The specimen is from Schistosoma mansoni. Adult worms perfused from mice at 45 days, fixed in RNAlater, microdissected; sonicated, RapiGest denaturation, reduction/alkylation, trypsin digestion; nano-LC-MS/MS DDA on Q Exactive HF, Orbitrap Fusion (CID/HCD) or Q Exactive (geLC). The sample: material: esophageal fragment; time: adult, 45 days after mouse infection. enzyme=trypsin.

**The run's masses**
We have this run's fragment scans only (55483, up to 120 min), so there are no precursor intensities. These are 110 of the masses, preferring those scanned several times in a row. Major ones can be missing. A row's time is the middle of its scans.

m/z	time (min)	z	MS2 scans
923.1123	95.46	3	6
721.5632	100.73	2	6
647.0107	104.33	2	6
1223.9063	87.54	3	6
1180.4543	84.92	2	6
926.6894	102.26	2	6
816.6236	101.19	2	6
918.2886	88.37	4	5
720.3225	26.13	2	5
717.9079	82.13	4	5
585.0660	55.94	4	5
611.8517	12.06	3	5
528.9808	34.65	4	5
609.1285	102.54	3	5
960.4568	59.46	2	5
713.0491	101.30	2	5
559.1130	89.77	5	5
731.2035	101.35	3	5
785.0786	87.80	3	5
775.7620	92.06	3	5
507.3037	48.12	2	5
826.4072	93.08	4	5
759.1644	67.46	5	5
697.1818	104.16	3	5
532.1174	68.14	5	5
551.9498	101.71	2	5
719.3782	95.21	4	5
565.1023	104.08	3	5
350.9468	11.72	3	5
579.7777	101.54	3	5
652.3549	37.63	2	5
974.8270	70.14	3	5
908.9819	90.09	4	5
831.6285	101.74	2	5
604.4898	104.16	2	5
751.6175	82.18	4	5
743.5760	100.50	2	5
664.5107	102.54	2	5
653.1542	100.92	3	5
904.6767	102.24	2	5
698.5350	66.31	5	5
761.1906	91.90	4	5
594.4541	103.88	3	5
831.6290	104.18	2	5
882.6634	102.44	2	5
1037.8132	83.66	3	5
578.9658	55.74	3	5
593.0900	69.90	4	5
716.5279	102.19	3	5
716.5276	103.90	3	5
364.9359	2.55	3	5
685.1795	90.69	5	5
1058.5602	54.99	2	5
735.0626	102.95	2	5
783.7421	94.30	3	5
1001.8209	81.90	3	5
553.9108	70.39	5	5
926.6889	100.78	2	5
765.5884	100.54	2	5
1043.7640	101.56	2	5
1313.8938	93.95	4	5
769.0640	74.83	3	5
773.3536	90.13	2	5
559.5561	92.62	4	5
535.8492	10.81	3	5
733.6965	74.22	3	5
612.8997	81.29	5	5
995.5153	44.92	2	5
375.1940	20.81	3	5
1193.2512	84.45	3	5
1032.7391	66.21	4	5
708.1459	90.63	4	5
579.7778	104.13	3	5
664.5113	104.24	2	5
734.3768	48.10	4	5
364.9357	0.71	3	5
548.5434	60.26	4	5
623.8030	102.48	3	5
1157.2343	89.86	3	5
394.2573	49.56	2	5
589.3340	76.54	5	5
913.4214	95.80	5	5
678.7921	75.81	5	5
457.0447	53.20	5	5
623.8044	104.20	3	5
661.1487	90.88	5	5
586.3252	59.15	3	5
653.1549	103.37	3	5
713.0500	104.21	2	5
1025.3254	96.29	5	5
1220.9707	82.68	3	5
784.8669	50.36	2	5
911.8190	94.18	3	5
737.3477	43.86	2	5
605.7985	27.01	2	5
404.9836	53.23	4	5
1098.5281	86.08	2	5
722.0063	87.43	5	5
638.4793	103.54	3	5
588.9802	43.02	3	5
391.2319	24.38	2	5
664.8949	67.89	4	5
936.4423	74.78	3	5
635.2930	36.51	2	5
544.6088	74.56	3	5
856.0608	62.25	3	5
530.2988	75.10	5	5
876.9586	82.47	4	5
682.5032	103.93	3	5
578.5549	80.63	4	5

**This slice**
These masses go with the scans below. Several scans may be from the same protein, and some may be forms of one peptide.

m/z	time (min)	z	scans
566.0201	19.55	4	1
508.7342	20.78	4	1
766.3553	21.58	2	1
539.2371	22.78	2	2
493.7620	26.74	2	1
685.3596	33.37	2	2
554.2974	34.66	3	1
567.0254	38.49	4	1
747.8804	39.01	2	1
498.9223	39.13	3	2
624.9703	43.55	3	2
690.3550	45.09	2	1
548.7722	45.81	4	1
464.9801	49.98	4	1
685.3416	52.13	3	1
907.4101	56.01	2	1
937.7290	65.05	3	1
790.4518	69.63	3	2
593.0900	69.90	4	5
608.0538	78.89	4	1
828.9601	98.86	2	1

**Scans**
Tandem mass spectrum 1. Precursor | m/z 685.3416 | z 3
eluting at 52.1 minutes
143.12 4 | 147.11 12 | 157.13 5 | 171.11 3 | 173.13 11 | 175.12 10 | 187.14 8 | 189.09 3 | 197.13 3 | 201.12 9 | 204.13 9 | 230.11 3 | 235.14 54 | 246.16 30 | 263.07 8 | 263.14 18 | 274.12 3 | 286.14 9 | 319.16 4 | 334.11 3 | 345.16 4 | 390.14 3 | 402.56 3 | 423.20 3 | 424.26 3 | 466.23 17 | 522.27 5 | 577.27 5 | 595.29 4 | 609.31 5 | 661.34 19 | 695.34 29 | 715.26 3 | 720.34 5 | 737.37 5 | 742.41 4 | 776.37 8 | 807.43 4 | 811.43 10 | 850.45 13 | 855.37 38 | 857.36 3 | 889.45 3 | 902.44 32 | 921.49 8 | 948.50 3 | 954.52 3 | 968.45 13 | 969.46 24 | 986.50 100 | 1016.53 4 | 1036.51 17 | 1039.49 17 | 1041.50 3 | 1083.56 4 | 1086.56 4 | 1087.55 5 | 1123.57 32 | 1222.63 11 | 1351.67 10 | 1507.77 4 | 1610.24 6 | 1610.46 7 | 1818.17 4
Fragment assignments:
147.11 y1 +K
204.13 y2 +G
319.16 y3 +D
466.23 y4 +F
695.34 y6 +TQ
855.37 y7 +C(+57.02)
968.45 y8 +L
1039.49 y9 +A
742.41 b7
902.44 b8 +C(+57.02)
1086.56 b10 +LA
577.27 y5-NH3
345.16 internal AC(+57.02)L
390.14 internal C(+57.02)TQ
Ranking:
1) LKLNSDAC(+57.02)LALC(+57.02)TQFDGK	high
From: Voltage-dependent anion-selective channel,putative (G4M1U8)

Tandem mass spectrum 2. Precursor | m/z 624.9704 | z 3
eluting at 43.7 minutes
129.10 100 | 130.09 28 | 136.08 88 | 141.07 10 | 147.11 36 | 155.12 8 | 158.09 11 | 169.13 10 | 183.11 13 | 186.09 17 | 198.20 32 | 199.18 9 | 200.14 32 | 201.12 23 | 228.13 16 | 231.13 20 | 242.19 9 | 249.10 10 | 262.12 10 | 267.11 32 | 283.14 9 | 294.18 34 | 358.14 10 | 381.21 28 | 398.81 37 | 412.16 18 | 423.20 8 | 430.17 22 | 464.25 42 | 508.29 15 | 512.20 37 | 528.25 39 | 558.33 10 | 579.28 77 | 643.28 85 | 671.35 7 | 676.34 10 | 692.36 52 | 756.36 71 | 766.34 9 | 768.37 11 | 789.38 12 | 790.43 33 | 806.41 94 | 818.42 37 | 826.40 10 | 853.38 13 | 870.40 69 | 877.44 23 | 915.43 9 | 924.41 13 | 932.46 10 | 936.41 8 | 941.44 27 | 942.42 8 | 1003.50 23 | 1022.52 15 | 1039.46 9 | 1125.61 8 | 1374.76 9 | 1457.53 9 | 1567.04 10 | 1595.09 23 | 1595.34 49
Fragment assignments:
147.11 y1 +K
294.18 y2 +F
381.21 y3 +S
528.25 y4 +M(+15.99)
643.28 y5 +D
756.36 y6 +L
870.40 y7 +N
941.44 y8 +A
242.19 b2 +LK
508.29 b4 +HE
671.35 b5 +Y
818.42 b6 +F
932.46 b7 +N
1003.50 b8 +A
129.10 y1-H2O
130.09 y1-NH3
464.25 y4-CH4SO
579.28 y5-CH4SO
692.36 y6-CH4SO
806.41 y7-CH4SO
853.38 y7-NH3
877.44 y8-CH4SO
924.41 y8-NH3
790.43 a6
412.16 internal HEY-H2O
430.17 internal HEY
136.08 imm. Y
Ranking:
1) LKHEYFNANLDM(+15.99)SFK	high
From: Voltage-dependent anion-selective channel,putative (G4M1U8)

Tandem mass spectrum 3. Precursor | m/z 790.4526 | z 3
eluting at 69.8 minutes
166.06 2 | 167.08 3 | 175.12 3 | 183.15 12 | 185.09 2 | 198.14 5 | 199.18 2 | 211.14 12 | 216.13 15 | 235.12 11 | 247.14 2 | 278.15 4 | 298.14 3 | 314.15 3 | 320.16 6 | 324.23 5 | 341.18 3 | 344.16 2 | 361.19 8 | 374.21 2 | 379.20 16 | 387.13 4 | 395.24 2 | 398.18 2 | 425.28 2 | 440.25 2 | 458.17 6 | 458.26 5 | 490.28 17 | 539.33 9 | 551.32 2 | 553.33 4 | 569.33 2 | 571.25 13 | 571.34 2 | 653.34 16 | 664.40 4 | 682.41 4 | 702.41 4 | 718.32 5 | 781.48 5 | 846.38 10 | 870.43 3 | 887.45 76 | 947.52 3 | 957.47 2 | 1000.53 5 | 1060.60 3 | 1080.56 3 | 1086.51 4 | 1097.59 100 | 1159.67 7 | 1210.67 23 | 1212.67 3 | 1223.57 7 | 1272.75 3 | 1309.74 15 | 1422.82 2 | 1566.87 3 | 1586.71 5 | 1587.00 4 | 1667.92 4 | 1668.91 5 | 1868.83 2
Fragment assignments:
175.12 y1 +R
490.28 y4 +PAF
653.34 y5 +Y
887.45 y7 +PH
1000.53 y8 +I
1097.59 y9 +P
1210.67 y10 +L
1309.74 y11 +V
1422.82 y12 +L
1566.87 y14 +GS
1667.92 y15 +T
216.13 b2 +SK
379.20 b3 +Y
702.41 b6 +PLI
947.52 b9 +TGS
1060.60 b10 +L
1159.67 b11 +V
1272.75 b12 +L
870.43 y7-NH3
1080.56 y9-NH3
361.19 b3-H2O
571.34 b11-H2O 2+
781.48 b15-H2O 2+
183.15 internal PL-CO
211.14 internal PL
235.12 internal PH
324.23 internal PLI
374.21 internal YPL
398.18 internal PHY
425.28 internal PLIT
569.33 internal PLITGS
1668.91 y15 isotope
Ranking:
1) SKYPLITGSLVLPIPHYPAFR	high
From: Voltage-dependent anion-selective channel,putative (G4M1U8)
Apparently also in the isolation window: C(+57.02)PEALFQPSFLGMEASGIHETTYNSIMK, 4+, precursor 790.37. Ions: y2 278.15, b3 387.13, b4 458.17, b5 571.25, b6 718.32, b7 846.38, y8 957.47, y9 1086.51, y10 1223.57

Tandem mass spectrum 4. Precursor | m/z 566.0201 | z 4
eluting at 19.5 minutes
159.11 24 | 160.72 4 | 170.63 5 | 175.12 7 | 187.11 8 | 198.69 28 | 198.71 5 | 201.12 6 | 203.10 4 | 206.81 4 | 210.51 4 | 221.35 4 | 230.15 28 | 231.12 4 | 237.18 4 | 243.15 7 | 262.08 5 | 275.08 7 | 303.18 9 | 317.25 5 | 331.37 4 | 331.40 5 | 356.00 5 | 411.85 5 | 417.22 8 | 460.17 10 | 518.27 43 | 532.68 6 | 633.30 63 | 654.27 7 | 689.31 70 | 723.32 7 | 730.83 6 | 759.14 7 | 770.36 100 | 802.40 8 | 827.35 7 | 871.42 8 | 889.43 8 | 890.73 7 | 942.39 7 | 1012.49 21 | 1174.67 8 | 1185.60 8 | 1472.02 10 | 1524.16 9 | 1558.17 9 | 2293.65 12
Fragment assignments:
175.12 y1 +R
303.18 y3 +AG
417.22 y4 +N
518.27 y5 +T
633.30 y6 +D
770.36 y7 +H
1012.49 y10 +GGK
230.15 b2 +TK
689.31 b6
802.40 b7 +I
889.43 b8 +S
871.42 b8-H2O
187.11 internal SV
201.12 internal IS
243.15 internal GGK
262.08 internal TC(+57.02)
275.08 internal C(+57.02)GG
460.17 internal TEND
Ranking:
1) TKTENDISVTC(+57.02)GGKHDTNAGR	high
From: Voltage-dependent anion-selective channel,putative (G4M1U8)

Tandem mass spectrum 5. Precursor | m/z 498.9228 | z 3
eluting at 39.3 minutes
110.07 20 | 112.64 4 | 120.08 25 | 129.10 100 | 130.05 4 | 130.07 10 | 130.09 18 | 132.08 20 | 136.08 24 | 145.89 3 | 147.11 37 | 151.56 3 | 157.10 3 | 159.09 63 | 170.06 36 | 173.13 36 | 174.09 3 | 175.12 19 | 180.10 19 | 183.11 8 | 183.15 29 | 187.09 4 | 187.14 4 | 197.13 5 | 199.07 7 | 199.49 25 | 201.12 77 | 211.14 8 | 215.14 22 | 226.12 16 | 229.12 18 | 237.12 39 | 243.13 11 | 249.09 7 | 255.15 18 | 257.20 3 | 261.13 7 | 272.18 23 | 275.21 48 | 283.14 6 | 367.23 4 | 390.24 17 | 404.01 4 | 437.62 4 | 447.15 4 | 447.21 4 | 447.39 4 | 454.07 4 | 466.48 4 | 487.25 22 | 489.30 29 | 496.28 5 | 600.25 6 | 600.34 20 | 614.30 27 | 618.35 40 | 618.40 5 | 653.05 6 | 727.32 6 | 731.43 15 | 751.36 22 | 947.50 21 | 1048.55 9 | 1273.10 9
Fragment assignments:
147.11 y1 +K
275.21 y2 +K
390.24 y3 +D
489.30 y4 +V
618.35 y5 +E
731.43 y6 +I
947.50 y8 +SE
1048.55 y9 +T
447.21 b3 +WLM(+15.99)
129.10 y1-H2O
130.09 y1-NH3
257.20 y2-H2O
600.34 y5-H2O
272.18 a2
159.09 imm. W
Ranking:
1) WLM(+15.99)TSEIEVDKK	high
From: Voltage-dependent anion-selective channel,putative (G4M1U8)

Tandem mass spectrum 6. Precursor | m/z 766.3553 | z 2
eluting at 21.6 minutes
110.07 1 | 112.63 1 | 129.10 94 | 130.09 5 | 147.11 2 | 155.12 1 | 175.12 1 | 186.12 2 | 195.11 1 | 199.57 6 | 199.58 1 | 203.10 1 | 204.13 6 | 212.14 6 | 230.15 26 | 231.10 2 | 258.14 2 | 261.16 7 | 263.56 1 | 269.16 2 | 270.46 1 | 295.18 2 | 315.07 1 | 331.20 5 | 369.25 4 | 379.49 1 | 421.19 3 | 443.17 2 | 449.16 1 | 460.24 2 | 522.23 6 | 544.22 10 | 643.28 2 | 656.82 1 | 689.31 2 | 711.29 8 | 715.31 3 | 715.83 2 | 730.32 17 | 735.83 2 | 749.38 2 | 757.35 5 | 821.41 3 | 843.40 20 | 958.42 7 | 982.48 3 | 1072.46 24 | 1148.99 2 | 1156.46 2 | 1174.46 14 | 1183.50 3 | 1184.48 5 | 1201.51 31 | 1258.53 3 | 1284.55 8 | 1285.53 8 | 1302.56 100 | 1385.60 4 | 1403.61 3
Fragment assignments: no ion series assigned
Ranking: no reliable match

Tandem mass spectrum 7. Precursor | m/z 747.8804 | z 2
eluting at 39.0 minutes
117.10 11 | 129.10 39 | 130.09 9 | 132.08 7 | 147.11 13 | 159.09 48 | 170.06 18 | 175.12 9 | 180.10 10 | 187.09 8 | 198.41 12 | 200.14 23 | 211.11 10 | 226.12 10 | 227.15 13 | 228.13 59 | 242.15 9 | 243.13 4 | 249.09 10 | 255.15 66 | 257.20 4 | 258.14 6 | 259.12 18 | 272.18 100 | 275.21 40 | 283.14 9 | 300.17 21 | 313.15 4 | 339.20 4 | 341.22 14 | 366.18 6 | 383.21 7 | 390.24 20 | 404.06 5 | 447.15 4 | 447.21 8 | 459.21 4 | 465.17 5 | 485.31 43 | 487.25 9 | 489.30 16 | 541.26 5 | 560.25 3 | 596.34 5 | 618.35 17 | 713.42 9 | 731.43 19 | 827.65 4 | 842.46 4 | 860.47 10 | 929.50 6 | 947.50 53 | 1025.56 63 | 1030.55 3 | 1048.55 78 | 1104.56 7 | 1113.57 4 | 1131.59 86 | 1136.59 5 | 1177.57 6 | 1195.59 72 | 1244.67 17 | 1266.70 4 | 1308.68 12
The same neutral mass as scan 5, at another charge and at about the same time. The peaks in common include scan 5's y1, y2, y3, y4, y5, y6, y8 and y9.
Fragment assignments:
147.11 y1 +K
275.21 y2 +K
390.24 y3 +D
489.30 y4 +V
618.35 y5 +E
731.43 y6 +I
860.47 y7 +E
947.50 y8 +S
1048.55 y9 +T
1195.59 y10 +M(+15.99)
1308.68 y11 +L
300.17 b2 +WL
447.21 b3 +M(+15.99)
129.10 y1-H2O
130.09 y1-NH3
257.20 y2-H2O
713.42 y6-H2O
842.46 y7-H2O
929.50 y8-H2O
1030.55 y9-H2O
1131.59 y10-CH4SO
1177.57 y10-H2O
1244.67 y11-CH4SO
383.21 b3-CH4SO
272.18 a2
243.13 internal EI
249.09 internal M(+15.99)T
459.21 internal SEIE
465.17 internal M(+15.99)TSE
159.09 imm. W
Ranking:
1) WLM(+15.99)TSEIEVDKK	high
From: Voltage-dependent anion-selective channel,putative (G4M1U8)

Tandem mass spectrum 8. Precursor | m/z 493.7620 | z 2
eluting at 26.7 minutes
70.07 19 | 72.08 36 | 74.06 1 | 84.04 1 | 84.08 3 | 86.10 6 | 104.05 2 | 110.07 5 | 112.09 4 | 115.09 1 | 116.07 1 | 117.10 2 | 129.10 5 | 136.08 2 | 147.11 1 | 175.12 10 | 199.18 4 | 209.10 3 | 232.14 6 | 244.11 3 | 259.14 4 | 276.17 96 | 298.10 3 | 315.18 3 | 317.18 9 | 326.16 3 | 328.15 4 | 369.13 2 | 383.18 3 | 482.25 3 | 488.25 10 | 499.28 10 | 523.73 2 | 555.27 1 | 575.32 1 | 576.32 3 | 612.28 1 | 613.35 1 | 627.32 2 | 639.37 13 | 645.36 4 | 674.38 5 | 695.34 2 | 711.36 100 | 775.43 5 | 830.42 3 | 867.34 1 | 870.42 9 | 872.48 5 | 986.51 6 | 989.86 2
Fragment assignments:
175.12 y1 +R
276.17 y2 +T
488.25 y4 +PD
499.28 b4
711.36 b6 +PD
259.14 y2-NH3
627.32 y5-NH3
870.42 y7-NH3
482.25 b4-NH3
129.10 a2
986.51 parent
244.11 internal GW
555.27 internal WRPD
70.07 imm. P
72.08 imm. V
74.06 imm. T
112.09 imm. R-NH3
Ranking:
1) VGWRPDTR	high
From: Voltage-dependent anion-selective channel,putative (G4M1U8)
Apparently also in the isolation window: VC(+57.02)HAHPTVSEALR, 3+, precursor 492.92. Ions: y5 575.32, y6 674.38, y7 775.43, y8 872.48

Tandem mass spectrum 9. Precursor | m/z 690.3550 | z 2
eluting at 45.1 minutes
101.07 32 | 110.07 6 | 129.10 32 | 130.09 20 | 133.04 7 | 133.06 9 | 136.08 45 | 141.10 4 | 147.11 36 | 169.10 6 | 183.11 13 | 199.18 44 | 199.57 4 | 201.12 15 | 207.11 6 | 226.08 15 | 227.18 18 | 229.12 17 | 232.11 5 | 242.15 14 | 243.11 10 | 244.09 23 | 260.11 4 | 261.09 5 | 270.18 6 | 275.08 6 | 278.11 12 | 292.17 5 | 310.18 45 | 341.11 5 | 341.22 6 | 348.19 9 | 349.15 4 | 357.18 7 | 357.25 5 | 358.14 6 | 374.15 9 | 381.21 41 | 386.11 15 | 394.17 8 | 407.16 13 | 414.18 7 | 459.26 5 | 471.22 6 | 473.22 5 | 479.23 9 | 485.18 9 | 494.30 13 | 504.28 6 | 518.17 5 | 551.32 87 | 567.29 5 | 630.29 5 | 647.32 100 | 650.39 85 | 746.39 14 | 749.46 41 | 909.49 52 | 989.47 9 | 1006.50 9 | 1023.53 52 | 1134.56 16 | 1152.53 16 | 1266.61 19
Fragment assignments:
147.11 y1 +K
310.18 y2 +Y
381.21 y3 +A
494.30 y4 +L
551.32 y5 +G
650.39 y6 +V
749.46 y7 +V
909.49 y8 +C(+57.02)
1023.53 y9 +N
1266.61 y11 +DQ
229.12 b2 +ID
357.18 b3 +Q
471.22 b4 +N
129.10 y1-H2O
130.09 y1-NH3
292.17 y2-H2O
1006.50 y9-NH3
1134.56 y10-NH3
201.12 a2
232.11 internal C(+57.02)V-CO
242.15 internal GLA
243.11 internal QN
244.09 internal DQ
260.11 internal C(+57.02)V
270.18 internal VGL
275.08 internal NC(+57.02)
341.22 internal VGLA
358.14 internal DQN
374.15 internal NC(+57.02)V
473.22 internal NC(+57.02)VV
518.17 internal DQNC(+57.02)
101.07 imm. Q
133.04 imm. C(cam)
136.08 imm. Y
Ranking:
1) IDQNC(+57.02)VVGLAYK	high
From: Voltage-dependent anion-selective channel,putative (G4M1U8)

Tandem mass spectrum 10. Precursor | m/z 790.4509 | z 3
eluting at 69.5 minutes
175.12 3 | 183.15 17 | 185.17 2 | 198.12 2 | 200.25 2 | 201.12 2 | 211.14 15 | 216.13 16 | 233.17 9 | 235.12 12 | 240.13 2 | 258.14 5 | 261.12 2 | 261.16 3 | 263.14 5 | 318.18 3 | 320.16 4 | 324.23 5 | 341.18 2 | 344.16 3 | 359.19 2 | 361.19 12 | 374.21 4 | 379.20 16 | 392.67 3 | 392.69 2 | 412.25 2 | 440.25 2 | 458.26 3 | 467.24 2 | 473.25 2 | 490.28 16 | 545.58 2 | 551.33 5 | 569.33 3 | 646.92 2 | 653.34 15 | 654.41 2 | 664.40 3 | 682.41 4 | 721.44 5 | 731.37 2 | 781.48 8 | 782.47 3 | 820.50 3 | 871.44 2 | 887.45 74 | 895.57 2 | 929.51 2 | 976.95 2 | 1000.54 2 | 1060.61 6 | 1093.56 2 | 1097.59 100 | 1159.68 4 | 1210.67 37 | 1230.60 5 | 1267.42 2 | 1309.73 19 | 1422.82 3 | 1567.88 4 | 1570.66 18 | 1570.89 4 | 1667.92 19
The same precursor as scan 3 and at about the same time. The peaks in common include scan 3's y5, y7, y8, y9, y10, y11, y12 and y15.
Fragment assignments:
175.12 y1 +R
490.28 y4 +PAF
653.34 y5 +Y
887.45 y7 +PH
1000.54 y8 +I
1097.59 y9 +P
1210.67 y10 +L
1309.73 y11 +V
1422.82 y12 +L
1667.92 y15 +TGS
216.13 b2 +SK
379.20 b3 +Y
1060.61 b10
1159.68 b11 +V
473.25 y4-NH3
198.12 b2-H2O
361.19 b3-H2O
929.51 b9-H2O
781.48 b15-H2O 2+
183.15 internal PL-CO
201.12 internal SL
211.14 internal PL
235.12 internal PH
240.13 internal GSL-H2O
258.14 internal GSL
261.12 internal YP
324.23 internal PLI
359.19 internal ITGS
374.21 internal YPL
569.33 internal PLITGS
Ranking:
1) SKYPLITGSLVLPIPHYPAFR	high
From: Voltage-dependent anion-selective channel,putative (G4M1U8)

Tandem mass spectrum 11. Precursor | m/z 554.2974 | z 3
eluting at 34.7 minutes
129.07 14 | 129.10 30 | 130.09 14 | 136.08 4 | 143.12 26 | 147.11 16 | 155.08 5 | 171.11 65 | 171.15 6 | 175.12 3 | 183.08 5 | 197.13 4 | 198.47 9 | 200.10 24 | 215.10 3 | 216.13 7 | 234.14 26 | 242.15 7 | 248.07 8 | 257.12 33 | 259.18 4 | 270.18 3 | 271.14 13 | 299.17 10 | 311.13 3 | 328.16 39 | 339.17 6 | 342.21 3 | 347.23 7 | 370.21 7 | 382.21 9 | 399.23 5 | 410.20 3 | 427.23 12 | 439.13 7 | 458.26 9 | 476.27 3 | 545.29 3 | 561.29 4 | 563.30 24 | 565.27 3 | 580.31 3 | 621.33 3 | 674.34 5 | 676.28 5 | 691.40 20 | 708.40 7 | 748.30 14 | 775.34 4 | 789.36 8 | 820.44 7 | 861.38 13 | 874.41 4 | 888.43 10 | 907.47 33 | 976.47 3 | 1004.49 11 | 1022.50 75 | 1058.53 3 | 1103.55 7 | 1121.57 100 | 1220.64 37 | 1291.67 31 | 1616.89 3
Fragment assignments:
147.11 y1 +K
234.14 y2 +S
347.23 y3 +I
476.27 y4 +E
563.30 y5 +S
691.40 y6 +K
820.44 y7 +E
907.47 y8 +S
1022.50 y9 +D
1121.57 y10 +V
561.29 y10 2+
1220.64 y11 +V
1291.67 y12 +A
171.11 b2 +IG
242.15 b3 +A
370.21 b4 +Q
129.10 y1-H2O
130.09 y1-NH3
216.13 y2-H2O
458.26 y4-H2O
545.29 y5-H2O
1004.49 y9-H2O
1103.55 y10-H2O
143.12 a2
342.21 a4
129.07 internal GA
200.10 internal AQ
215.10 internal VD
257.12 internal GAQ
270.18 internal AVV
271.14 internal AQA
299.17 internal QAV
328.16 internal GAQA
Ranking:
1) IGAQAVVDSEKSEISK	high
From: Voltage-dependent anion-selective channel,putative (G4M1U8)

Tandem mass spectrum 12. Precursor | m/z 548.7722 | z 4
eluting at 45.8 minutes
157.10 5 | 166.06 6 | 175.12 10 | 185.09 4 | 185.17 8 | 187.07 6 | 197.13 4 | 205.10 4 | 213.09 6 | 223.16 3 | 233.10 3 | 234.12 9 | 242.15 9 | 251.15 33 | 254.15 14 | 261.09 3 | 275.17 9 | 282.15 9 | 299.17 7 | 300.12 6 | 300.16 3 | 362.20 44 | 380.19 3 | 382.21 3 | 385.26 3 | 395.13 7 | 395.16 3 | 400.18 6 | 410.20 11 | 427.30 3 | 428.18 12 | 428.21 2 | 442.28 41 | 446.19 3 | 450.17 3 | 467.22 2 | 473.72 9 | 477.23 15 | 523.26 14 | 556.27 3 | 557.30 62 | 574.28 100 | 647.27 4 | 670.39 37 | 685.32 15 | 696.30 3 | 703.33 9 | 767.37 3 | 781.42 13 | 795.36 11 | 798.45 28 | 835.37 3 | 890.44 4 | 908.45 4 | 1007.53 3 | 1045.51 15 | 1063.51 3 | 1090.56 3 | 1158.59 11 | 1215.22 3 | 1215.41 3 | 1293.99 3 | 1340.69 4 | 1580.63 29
Fragment assignments:
275.17 y3 +GAK
362.20 y4 +S
477.23 y5 +D
574.28 y6 +P
703.33 y7 +E
251.15 b2 +LH
380.19 b3 +E
473.72 b8 2+
1045.51 b9 +V
523.26 b9 2+
1158.59 b10 +L
556.27 y6-H2O
685.32 y7-H2O
1340.69 b12-H2O
223.16 a2
300.12 internal PDS
428.18 internal PDSGA
Ranking:
1) LHEDLSHNVLVTMEPDSGAK	high
From: Voltage-dependent anion-selective channel,putative (G4M1U8)

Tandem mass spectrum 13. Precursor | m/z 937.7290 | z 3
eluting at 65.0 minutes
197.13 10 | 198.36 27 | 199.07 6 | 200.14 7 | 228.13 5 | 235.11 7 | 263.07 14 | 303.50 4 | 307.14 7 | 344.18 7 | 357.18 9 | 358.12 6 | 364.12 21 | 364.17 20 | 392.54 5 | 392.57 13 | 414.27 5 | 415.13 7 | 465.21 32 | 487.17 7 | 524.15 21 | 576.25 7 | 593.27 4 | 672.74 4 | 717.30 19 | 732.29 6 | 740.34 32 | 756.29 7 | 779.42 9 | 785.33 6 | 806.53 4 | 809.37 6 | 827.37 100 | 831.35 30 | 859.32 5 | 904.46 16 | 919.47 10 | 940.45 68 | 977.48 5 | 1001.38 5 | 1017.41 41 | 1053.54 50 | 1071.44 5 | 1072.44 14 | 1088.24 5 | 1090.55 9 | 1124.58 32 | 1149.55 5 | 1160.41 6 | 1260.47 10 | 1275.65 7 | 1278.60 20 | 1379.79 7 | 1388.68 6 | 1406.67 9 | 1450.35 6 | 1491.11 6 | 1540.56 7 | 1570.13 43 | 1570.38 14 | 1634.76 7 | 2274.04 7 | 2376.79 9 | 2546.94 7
Fragment assignments:
307.14 y2 +C(+57.02)K
364.17 y3 +G
465.21 y4 +T
593.27 y5 +Q
740.34 y6 +F
827.37 y7 +S
940.45 y8 +L
1053.54 y9 +L
1124.58 y10 +A
1634.76 y14
197.13 b2 +VP
717.30 b6
831.35 b7 +N
1017.41 b9 +GE
1540.56 b13
576.25 y5-NH3
809.37 y7-H2O
1160.41 b10-NH3
1260.47 b11-H2O
200.14 internal LN-CO
228.13 internal LN
235.11 internal SF
263.07 internal M(+15.99)D
364.12 internal TM(+15.99)D
524.15 internal C(+57.02)TM(+15.99)D
Ranking:
1) VPSC(+57.02)C(+57.02)LNGEC(+57.02)TM(+15.99)DFALLSFQTGC(+57.02)K	fairly high
From: Tetraspanin (A0A3Q0KGQ8)

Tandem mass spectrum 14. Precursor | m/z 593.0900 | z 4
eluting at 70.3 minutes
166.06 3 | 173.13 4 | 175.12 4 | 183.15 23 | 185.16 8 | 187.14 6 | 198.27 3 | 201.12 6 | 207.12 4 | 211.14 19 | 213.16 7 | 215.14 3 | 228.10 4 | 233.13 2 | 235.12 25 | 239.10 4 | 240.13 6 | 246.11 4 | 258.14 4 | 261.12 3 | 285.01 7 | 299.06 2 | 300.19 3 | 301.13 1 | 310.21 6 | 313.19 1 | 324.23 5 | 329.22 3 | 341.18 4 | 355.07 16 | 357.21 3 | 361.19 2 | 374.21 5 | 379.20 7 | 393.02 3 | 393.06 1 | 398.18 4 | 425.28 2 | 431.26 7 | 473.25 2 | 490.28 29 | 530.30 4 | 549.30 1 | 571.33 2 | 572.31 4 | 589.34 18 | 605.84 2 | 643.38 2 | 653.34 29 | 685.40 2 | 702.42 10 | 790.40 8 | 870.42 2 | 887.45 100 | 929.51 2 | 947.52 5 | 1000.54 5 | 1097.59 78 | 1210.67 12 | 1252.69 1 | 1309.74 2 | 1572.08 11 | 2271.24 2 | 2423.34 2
Same neutral mass as scan 10, in a different charge state. The peaks in common include that scan's y1, y4, y5, y7, y8, y9, y10 and y11.
Fragment assignments:
175.12 y1 +R
490.28 y4 +PAF
653.34 y5 +Y
790.40 y6 +H
887.45 y7 +P
1000.54 y8 +I
1097.59 y9 +P
549.30 y9 2+
1210.67 y10 +L
605.84 y10 2+
1309.74 y11 +V
379.20 b3 +SKY
589.34 b5 +PL
702.42 b6 +I
947.52 b9 +TGS
685.40 b13 2+
473.25 y4-NH3
870.42 y7-NH3
361.19 b3-H2O
571.33 b5-H2O
572.31 b5-NH3
929.51 b9-H2O
173.13 internal SL-CO
183.15 internal PL-CO
185.16 internal LV-CO
187.14 internal IT-CO
201.12 internal SL
207.12 internal PH-CO
211.14 internal PL
213.16 internal LV
215.14 internal IT
228.10 internal TGS-H2O
233.13 internal YP-CO
235.12 internal PH
240.13 internal GSL-H2O
246.11 internal TGS
258.14 internal GSL
261.12 internal YP
300.19 internal SLV
301.13 internal HY
310.21 internal VLP
324.23 internal PLI
357.21 internal GSLV
374.21 internal YPL
398.18 internal PHY
425.28 internal PLIT
Ranking:
1) SKYPLITGSLVLPIPHYPAFR	high
From: Voltage-dependent anion-selective channel,putative (G4M1U8)

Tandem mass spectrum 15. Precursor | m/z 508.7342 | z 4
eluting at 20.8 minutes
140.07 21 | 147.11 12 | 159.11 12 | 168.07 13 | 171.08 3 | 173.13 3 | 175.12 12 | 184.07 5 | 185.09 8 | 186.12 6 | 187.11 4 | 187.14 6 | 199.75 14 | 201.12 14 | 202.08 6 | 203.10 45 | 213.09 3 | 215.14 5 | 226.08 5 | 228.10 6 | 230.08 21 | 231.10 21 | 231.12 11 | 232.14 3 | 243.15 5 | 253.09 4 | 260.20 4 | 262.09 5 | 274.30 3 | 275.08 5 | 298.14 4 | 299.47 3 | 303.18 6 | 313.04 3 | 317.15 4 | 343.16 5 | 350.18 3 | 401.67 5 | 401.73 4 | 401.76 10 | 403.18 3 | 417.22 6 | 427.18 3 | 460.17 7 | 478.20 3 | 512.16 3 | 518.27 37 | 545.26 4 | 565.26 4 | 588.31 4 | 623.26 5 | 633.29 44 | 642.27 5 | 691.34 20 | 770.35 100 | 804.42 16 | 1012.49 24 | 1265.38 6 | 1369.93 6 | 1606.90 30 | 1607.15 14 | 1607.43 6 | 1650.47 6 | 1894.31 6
Against scan 4, this peptide measures about 229.14 Da lighter. Recurring here: that scan's y1, y3, y4, y5, y6, y7 and y10. Moved by the same mass: that scan's b6 to 460.17 (b4 here).
Fragment assignments:
175.12 y1 +R
232.14 y2 +G
303.18 y3 +A
417.22 y4 +N
518.27 y5 +T
633.29 y6 +D
770.35 y7 +H
1012.49 y10 +GGK
231.10 b2 +TE
460.17 b4 +ND
213.09 b2-H2O
642.27 b6-H2O
203.10 a2
159.11 internal SV-CO
173.13 internal IS-CO
186.12 internal GK
187.11 internal SV
201.12 internal IS
202.08 internal ND-CO
230.08 internal ND
243.15 internal GGK
253.09 internal HD
262.09 internal TC(+57.02)
275.08 internal C(+57.02)GG
343.16 internal NDI
403.18 internal C(+57.02)GGK
Ranking:
1) TENDISVTC(+57.02)GGKHDTNAGR	high
From: Voltage-dependent anion-selective channel,putative (G4M1U8)

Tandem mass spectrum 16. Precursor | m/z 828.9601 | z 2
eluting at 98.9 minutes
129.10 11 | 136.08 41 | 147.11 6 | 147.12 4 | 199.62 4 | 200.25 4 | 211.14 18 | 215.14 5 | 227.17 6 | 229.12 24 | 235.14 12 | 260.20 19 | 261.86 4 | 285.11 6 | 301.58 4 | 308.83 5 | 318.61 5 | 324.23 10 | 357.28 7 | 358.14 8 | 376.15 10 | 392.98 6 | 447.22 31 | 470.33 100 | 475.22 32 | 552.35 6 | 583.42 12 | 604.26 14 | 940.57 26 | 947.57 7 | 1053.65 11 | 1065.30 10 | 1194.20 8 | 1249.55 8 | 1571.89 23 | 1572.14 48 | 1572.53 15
Fragment assignments:
147.11 y1 +K
260.20 y2 +L
470.33 y4 +PL
583.42 y5 +I
940.57 y8 +LED
1053.65 y9 +L
376.15 b3 +(-17.03)-QTY
475.22 b4 +V
604.26 b5 +E
129.10 y1-H2O
358.14 b3-H2O
447.22 a4
211.14 internal IP
227.17 internal LL
229.12 internal VE
324.23 internal IPL
136.08 imm. Y
Ranking:
1) (-17.03)-QTYVELLEDIPLLK	high
From: cAMP-dependent protein kinase type II regulatory subunit (A0A3Q0KLT7)

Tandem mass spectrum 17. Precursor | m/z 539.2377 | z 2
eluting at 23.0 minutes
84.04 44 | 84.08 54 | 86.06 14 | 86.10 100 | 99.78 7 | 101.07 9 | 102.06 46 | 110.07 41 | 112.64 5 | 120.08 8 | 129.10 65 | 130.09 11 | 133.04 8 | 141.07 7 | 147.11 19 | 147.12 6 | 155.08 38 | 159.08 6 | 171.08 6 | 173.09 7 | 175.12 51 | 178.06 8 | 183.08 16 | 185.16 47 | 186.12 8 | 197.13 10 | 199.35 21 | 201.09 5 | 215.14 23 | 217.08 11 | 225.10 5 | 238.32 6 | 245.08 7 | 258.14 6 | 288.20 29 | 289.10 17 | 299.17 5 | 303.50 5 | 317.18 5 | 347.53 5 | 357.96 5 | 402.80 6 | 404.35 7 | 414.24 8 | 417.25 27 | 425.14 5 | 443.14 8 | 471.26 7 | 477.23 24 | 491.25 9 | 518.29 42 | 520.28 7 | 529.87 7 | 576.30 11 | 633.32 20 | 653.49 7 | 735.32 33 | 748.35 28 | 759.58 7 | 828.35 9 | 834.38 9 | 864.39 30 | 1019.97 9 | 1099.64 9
Fragment assignments:
175.12 y1 +R
288.20 y2 +L
417.25 y3 +E
518.29 y4 +T
633.32 y5 +D
748.35 y6 +D
201.09 b2 +EA
183.08 b2-H2O
102.06 a1
173.09 a2
84.04 imm. E-H2O
86.10 imm. L/I
Ranking:
1) EAEDDTELR	high
From: Serine/threonine protein phosphatase 2A regulatory subunit (G4LUX9)

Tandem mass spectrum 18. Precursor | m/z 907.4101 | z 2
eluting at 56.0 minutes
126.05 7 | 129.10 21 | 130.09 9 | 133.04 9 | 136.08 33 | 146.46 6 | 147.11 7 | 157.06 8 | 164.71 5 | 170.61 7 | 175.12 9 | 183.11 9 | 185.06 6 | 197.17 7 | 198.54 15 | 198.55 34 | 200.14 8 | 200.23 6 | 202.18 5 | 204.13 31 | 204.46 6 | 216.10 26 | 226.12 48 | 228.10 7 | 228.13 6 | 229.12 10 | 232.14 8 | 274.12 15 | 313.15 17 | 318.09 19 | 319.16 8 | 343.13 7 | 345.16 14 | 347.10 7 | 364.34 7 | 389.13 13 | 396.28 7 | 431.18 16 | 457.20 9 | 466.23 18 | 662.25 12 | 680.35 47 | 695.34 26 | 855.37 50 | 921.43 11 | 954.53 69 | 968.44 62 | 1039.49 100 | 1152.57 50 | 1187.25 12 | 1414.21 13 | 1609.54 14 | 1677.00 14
Relative to scan 1, this peptide measures about 240.20 Da lighter. Recurring here: scan 1's y1, y2, y3, y4, y6, y7, y8 and y9. Moved by the same mass: that scan's b8 to 662.25 (b6 here).
Fragment assignments:
147.11 y1 +K
204.13 y2 +G
319.16 y3 +D
466.23 y4 +F
695.34 y6 +TQ
855.37 y7 +C(+57.02)
968.44 y8 +L
1039.49 y9 +A
1152.57 y10 +L
229.12 b2 +LN(+0.98)
431.18 b4 +SD
662.25 b6 +AC(+57.02)
129.10 y1-H2O
130.09 y1-NH3
274.12 internal C(+57.02)L
318.09 internal N(+0.98)SD
345.16 internal AC(+57.02)L
347.10 internal DAC(+57.02)
389.13 internal N(+0.98)SDA
133.04 imm. C(cam)
Ranking:
1) LN(+0.98)SDAC(+57.02)LALC(+57.02)TQFDGK	high
From: Voltage-dependent anion-selective channel,putative (G4M1U8)

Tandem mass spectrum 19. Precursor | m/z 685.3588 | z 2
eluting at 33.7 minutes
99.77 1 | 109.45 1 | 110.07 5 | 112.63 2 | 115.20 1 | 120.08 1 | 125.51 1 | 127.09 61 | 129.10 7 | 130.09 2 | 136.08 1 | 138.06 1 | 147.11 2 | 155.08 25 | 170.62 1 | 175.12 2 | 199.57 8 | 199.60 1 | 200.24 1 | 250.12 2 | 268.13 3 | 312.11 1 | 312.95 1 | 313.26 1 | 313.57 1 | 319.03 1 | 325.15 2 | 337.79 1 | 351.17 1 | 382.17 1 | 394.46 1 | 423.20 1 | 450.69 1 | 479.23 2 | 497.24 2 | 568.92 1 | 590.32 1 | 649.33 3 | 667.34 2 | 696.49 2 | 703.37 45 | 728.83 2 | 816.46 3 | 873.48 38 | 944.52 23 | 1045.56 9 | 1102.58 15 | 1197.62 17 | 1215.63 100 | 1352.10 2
Fragment assignments: no ion series assigned
Ranking: not identified

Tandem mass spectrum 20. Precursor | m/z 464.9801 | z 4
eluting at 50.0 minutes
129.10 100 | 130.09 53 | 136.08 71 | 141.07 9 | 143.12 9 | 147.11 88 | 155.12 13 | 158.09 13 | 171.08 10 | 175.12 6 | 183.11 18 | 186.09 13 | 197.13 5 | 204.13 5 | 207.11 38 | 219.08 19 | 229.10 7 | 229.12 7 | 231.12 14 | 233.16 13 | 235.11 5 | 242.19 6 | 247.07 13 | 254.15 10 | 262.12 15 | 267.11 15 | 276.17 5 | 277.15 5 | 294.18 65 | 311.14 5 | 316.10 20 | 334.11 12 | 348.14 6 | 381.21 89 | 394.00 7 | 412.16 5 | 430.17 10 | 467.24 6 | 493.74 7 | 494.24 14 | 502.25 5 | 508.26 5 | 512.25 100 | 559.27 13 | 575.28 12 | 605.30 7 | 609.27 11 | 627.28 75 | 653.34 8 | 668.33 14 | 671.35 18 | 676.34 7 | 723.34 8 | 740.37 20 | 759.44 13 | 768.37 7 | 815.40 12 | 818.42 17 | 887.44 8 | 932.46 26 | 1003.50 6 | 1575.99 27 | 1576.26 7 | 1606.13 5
Relative to scan 2, the neutral mass is about 16.00 Da lighter. Shared peaks include that scan's b2, b5, b6, b7, b8, y1, y2 and y3. Moved by the same mass: that scan's y4 to 512.25, y5 to 627.28, y6 to 740.37.
Fragment assignments:
147.11 y1 +K
294.18 y2 +F
381.21 y3 +S
512.25 y4 +M
627.28 y5 +D
740.37 y6 +L
242.19 b2 +LK
671.35 b5 +HEY
818.42 b6 +F
932.46 b7 +N
1003.50 b8 +A
502.25 b8 2+
559.27 b9 2+ +N
129.10 y1-H2O
130.09 y1-NH3
276.17 y2-H2O
277.15 y2-NH3
494.24 y4-H2O
609.27 y5-H2O
723.34 y6-NH3
653.34 b5-H2O
493.74 b8-NH3 2+
158.09 internal NA-CO
186.09 internal NA
207.11 internal SF-CO
219.08 internal MS
229.12 internal LD
235.11 internal SF
247.07 internal DM
262.12 internal FN
267.11 internal HE
311.14 internal YF
316.10 internal DMS-H2O
334.11 internal DMS
412.16 internal HEY-H2O
430.17 internal HEY
136.08 imm. Y
Ranking:
1) LKHEYFNANLDMSFK	high
From: Voltage-dependent anion-selective channel,putative (G4M1U8)

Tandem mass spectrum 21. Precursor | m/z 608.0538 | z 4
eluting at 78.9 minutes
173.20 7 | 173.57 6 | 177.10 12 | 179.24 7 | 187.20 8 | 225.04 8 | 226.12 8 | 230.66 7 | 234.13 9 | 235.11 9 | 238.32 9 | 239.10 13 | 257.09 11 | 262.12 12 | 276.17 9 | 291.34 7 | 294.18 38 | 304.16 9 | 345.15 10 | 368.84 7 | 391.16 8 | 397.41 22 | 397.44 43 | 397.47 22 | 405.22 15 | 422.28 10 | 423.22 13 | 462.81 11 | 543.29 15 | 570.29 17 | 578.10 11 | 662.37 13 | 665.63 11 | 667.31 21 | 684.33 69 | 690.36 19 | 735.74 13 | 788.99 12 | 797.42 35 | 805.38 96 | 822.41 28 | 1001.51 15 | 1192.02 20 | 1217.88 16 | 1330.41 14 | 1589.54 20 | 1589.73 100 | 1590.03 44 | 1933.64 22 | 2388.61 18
Fragment assignments:
294.18 y2 +FK
423.22 y3 +E
570.29 y4 +F
684.33 y5 +N
797.42 y6 +L
1001.51 y8 +GF
543.29 b5
690.36 b6 +F
805.38 b7 +D
276.17 y2-H2O
405.22 y3-H2O
667.31 y5-NH3
391.16 internal NFE
Ranking:
1) SARDIFDKNFSFGFLNFEFK	fairly high
From: Voltage-dependent anion-selective channel,putative (G4M1U8)

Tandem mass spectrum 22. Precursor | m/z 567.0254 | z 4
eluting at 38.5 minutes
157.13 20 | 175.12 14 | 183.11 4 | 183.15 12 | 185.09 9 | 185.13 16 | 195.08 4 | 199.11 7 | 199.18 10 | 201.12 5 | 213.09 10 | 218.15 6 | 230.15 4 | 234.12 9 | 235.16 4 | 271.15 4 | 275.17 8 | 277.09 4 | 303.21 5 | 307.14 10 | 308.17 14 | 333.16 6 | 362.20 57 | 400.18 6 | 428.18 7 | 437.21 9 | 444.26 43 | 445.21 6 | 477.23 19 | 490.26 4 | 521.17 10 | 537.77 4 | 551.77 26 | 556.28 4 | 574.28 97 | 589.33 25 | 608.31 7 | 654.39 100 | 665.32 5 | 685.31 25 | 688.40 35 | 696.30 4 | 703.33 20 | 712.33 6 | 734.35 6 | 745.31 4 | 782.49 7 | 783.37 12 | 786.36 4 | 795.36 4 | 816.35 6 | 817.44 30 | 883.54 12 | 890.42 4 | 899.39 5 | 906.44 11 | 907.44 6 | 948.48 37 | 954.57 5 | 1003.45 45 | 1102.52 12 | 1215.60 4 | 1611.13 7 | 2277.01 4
Compared with scan 12, this peptide measures about 73.01 Da heavier. Shared peaks include that scan's y3, y4, y5, y6 and y7.
Fragment assignments:
218.15 y2 +AK
275.17 y3 +G
362.20 y4 +S
477.23 y5 +D
574.28 y6 +P
703.33 y7 +E
308.17 b2 +(+57.02)-LH
437.21 b3 +E
665.32 b5 +DL
445.21 b7 2+ +SH
1003.45 b8 +N
1102.52 b9 +V
551.77 b9 2+
1215.60 b10 +L
608.31 b10 2+
201.12 y2-NH3
556.28 y6-H2O
685.31 y7-H2O
786.36 y8-CH4SO
734.35 b6-H2O
185.09 internal PD-CO
213.09 internal PD
277.09 internal M(+15.99)E
428.18 internal PDSGA
Ranking:
1) (+57.02)-LHEDLSHNVLVTM(+15.99)EPDSGAK	medium
2) LH(+57.02)EDLSHNVLVTM(+15.99)EPDSGAK	very low
Localization is not certain.
From: Voltage-dependent anion-selective channel,putative (G4M1U8), if the peptide is right

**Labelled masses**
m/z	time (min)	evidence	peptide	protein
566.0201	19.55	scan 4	TKTENDISVTC(+57.02)GGKHDTNAGR	Voltage-dependent anion-selective channel,putative (G4M1U8)
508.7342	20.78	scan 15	TENDISVTC(+57.02)GGKHDTNAGR	Voltage-dependent anion-selective channel,putative (G4M1U8)
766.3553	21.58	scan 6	not assigned	-
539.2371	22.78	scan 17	EAEDDTELR	Serine/threonine protein phosphatase 2A regulatory subunit (G4LUX9)
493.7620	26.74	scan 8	VGWRPDTR	Voltage-dependent anion-selective channel,putative (G4M1U8)
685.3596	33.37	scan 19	not assigned	-
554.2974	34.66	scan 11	IGAQAVVDSEKSEISK	Voltage-dependent anion-selective channel,putative (G4M1U8)
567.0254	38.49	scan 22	(+57.02)-LHEDLSHNVLVTM(+15.99)EPDSGAK (uncertain)	Voltage-dependent anion-selective channel,putative (G4M1U8), if the peptide is right
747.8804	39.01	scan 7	WLM(+15.99)TSEIEVDKK	Voltage-dependent anion-selective channel,putative (G4M1U8)
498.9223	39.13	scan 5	WLM(+15.99)TSEIEVDKK	Voltage-dependent anion-selective channel,putative (G4M1U8)
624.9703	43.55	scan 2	LKHEYFNANLDM(+15.99)SFK	Voltage-dependent anion-selective channel,putative (G4M1U8)
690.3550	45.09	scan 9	IDQNC(+57.02)VVGLAYK	Voltage-dependent anion-selective channel,putative (G4M1U8)
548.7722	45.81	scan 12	LHEDLSHNVLVTMEPDSGAK	Voltage-dependent anion-selective channel,putative (G4M1U8)
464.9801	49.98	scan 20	LKHEYFNANLDMSFK	Voltage-dependent anion-selective channel,putative (G4M1U8)
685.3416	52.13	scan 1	LKLNSDAC(+57.02)LALC(+57.02)TQFDGK	Voltage-dependent anion-selective channel,putative (G4M1U8)
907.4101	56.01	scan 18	LN(+0.98)SDAC(+57.02)LALC(+57.02)TQFDGK	Voltage-dependent anion-selective channel,putative (G4M1U8)
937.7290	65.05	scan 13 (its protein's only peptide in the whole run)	VPSC(+57.02)C(+57.02)LNGEC(+57.02)TM(+15.99)DFALLSFQTGC(+57.02)K	Tetraspanin (A0A3Q0KGQ8) (rests on one peptide)
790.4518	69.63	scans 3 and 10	SKYPLITGSLVLPIPHYPAFR	Voltage-dependent anion-selective channel,putative (G4M1U8)
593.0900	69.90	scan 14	SKYPLITGSLVLPIPHYPAFR	Voltage-dependent anion-selective channel,putative (G4M1U8)
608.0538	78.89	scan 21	SARDIFDKNFSFGFLNFEFK	Voltage-dependent anion-selective channel,putative (G4M1U8)
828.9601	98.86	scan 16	(-17.03)-QTYVELLEDIPLLK	cAMP-dependent protein kinase type II regulatory subunit (A0A3Q0KLT7)

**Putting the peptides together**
- Scans 1, 2, 3, 4, 5, 7, 8, 9, 10, 11, 12, 14, 15, 18, 20 and 21: 12 peptides of Voltage-dependent anion-selective channel,putative (G4M1U8). These scans cover residues 11-51, 76-107, 115-166, 207-214 and 236-265 of its 282 residues. Scan 22 may belong here too.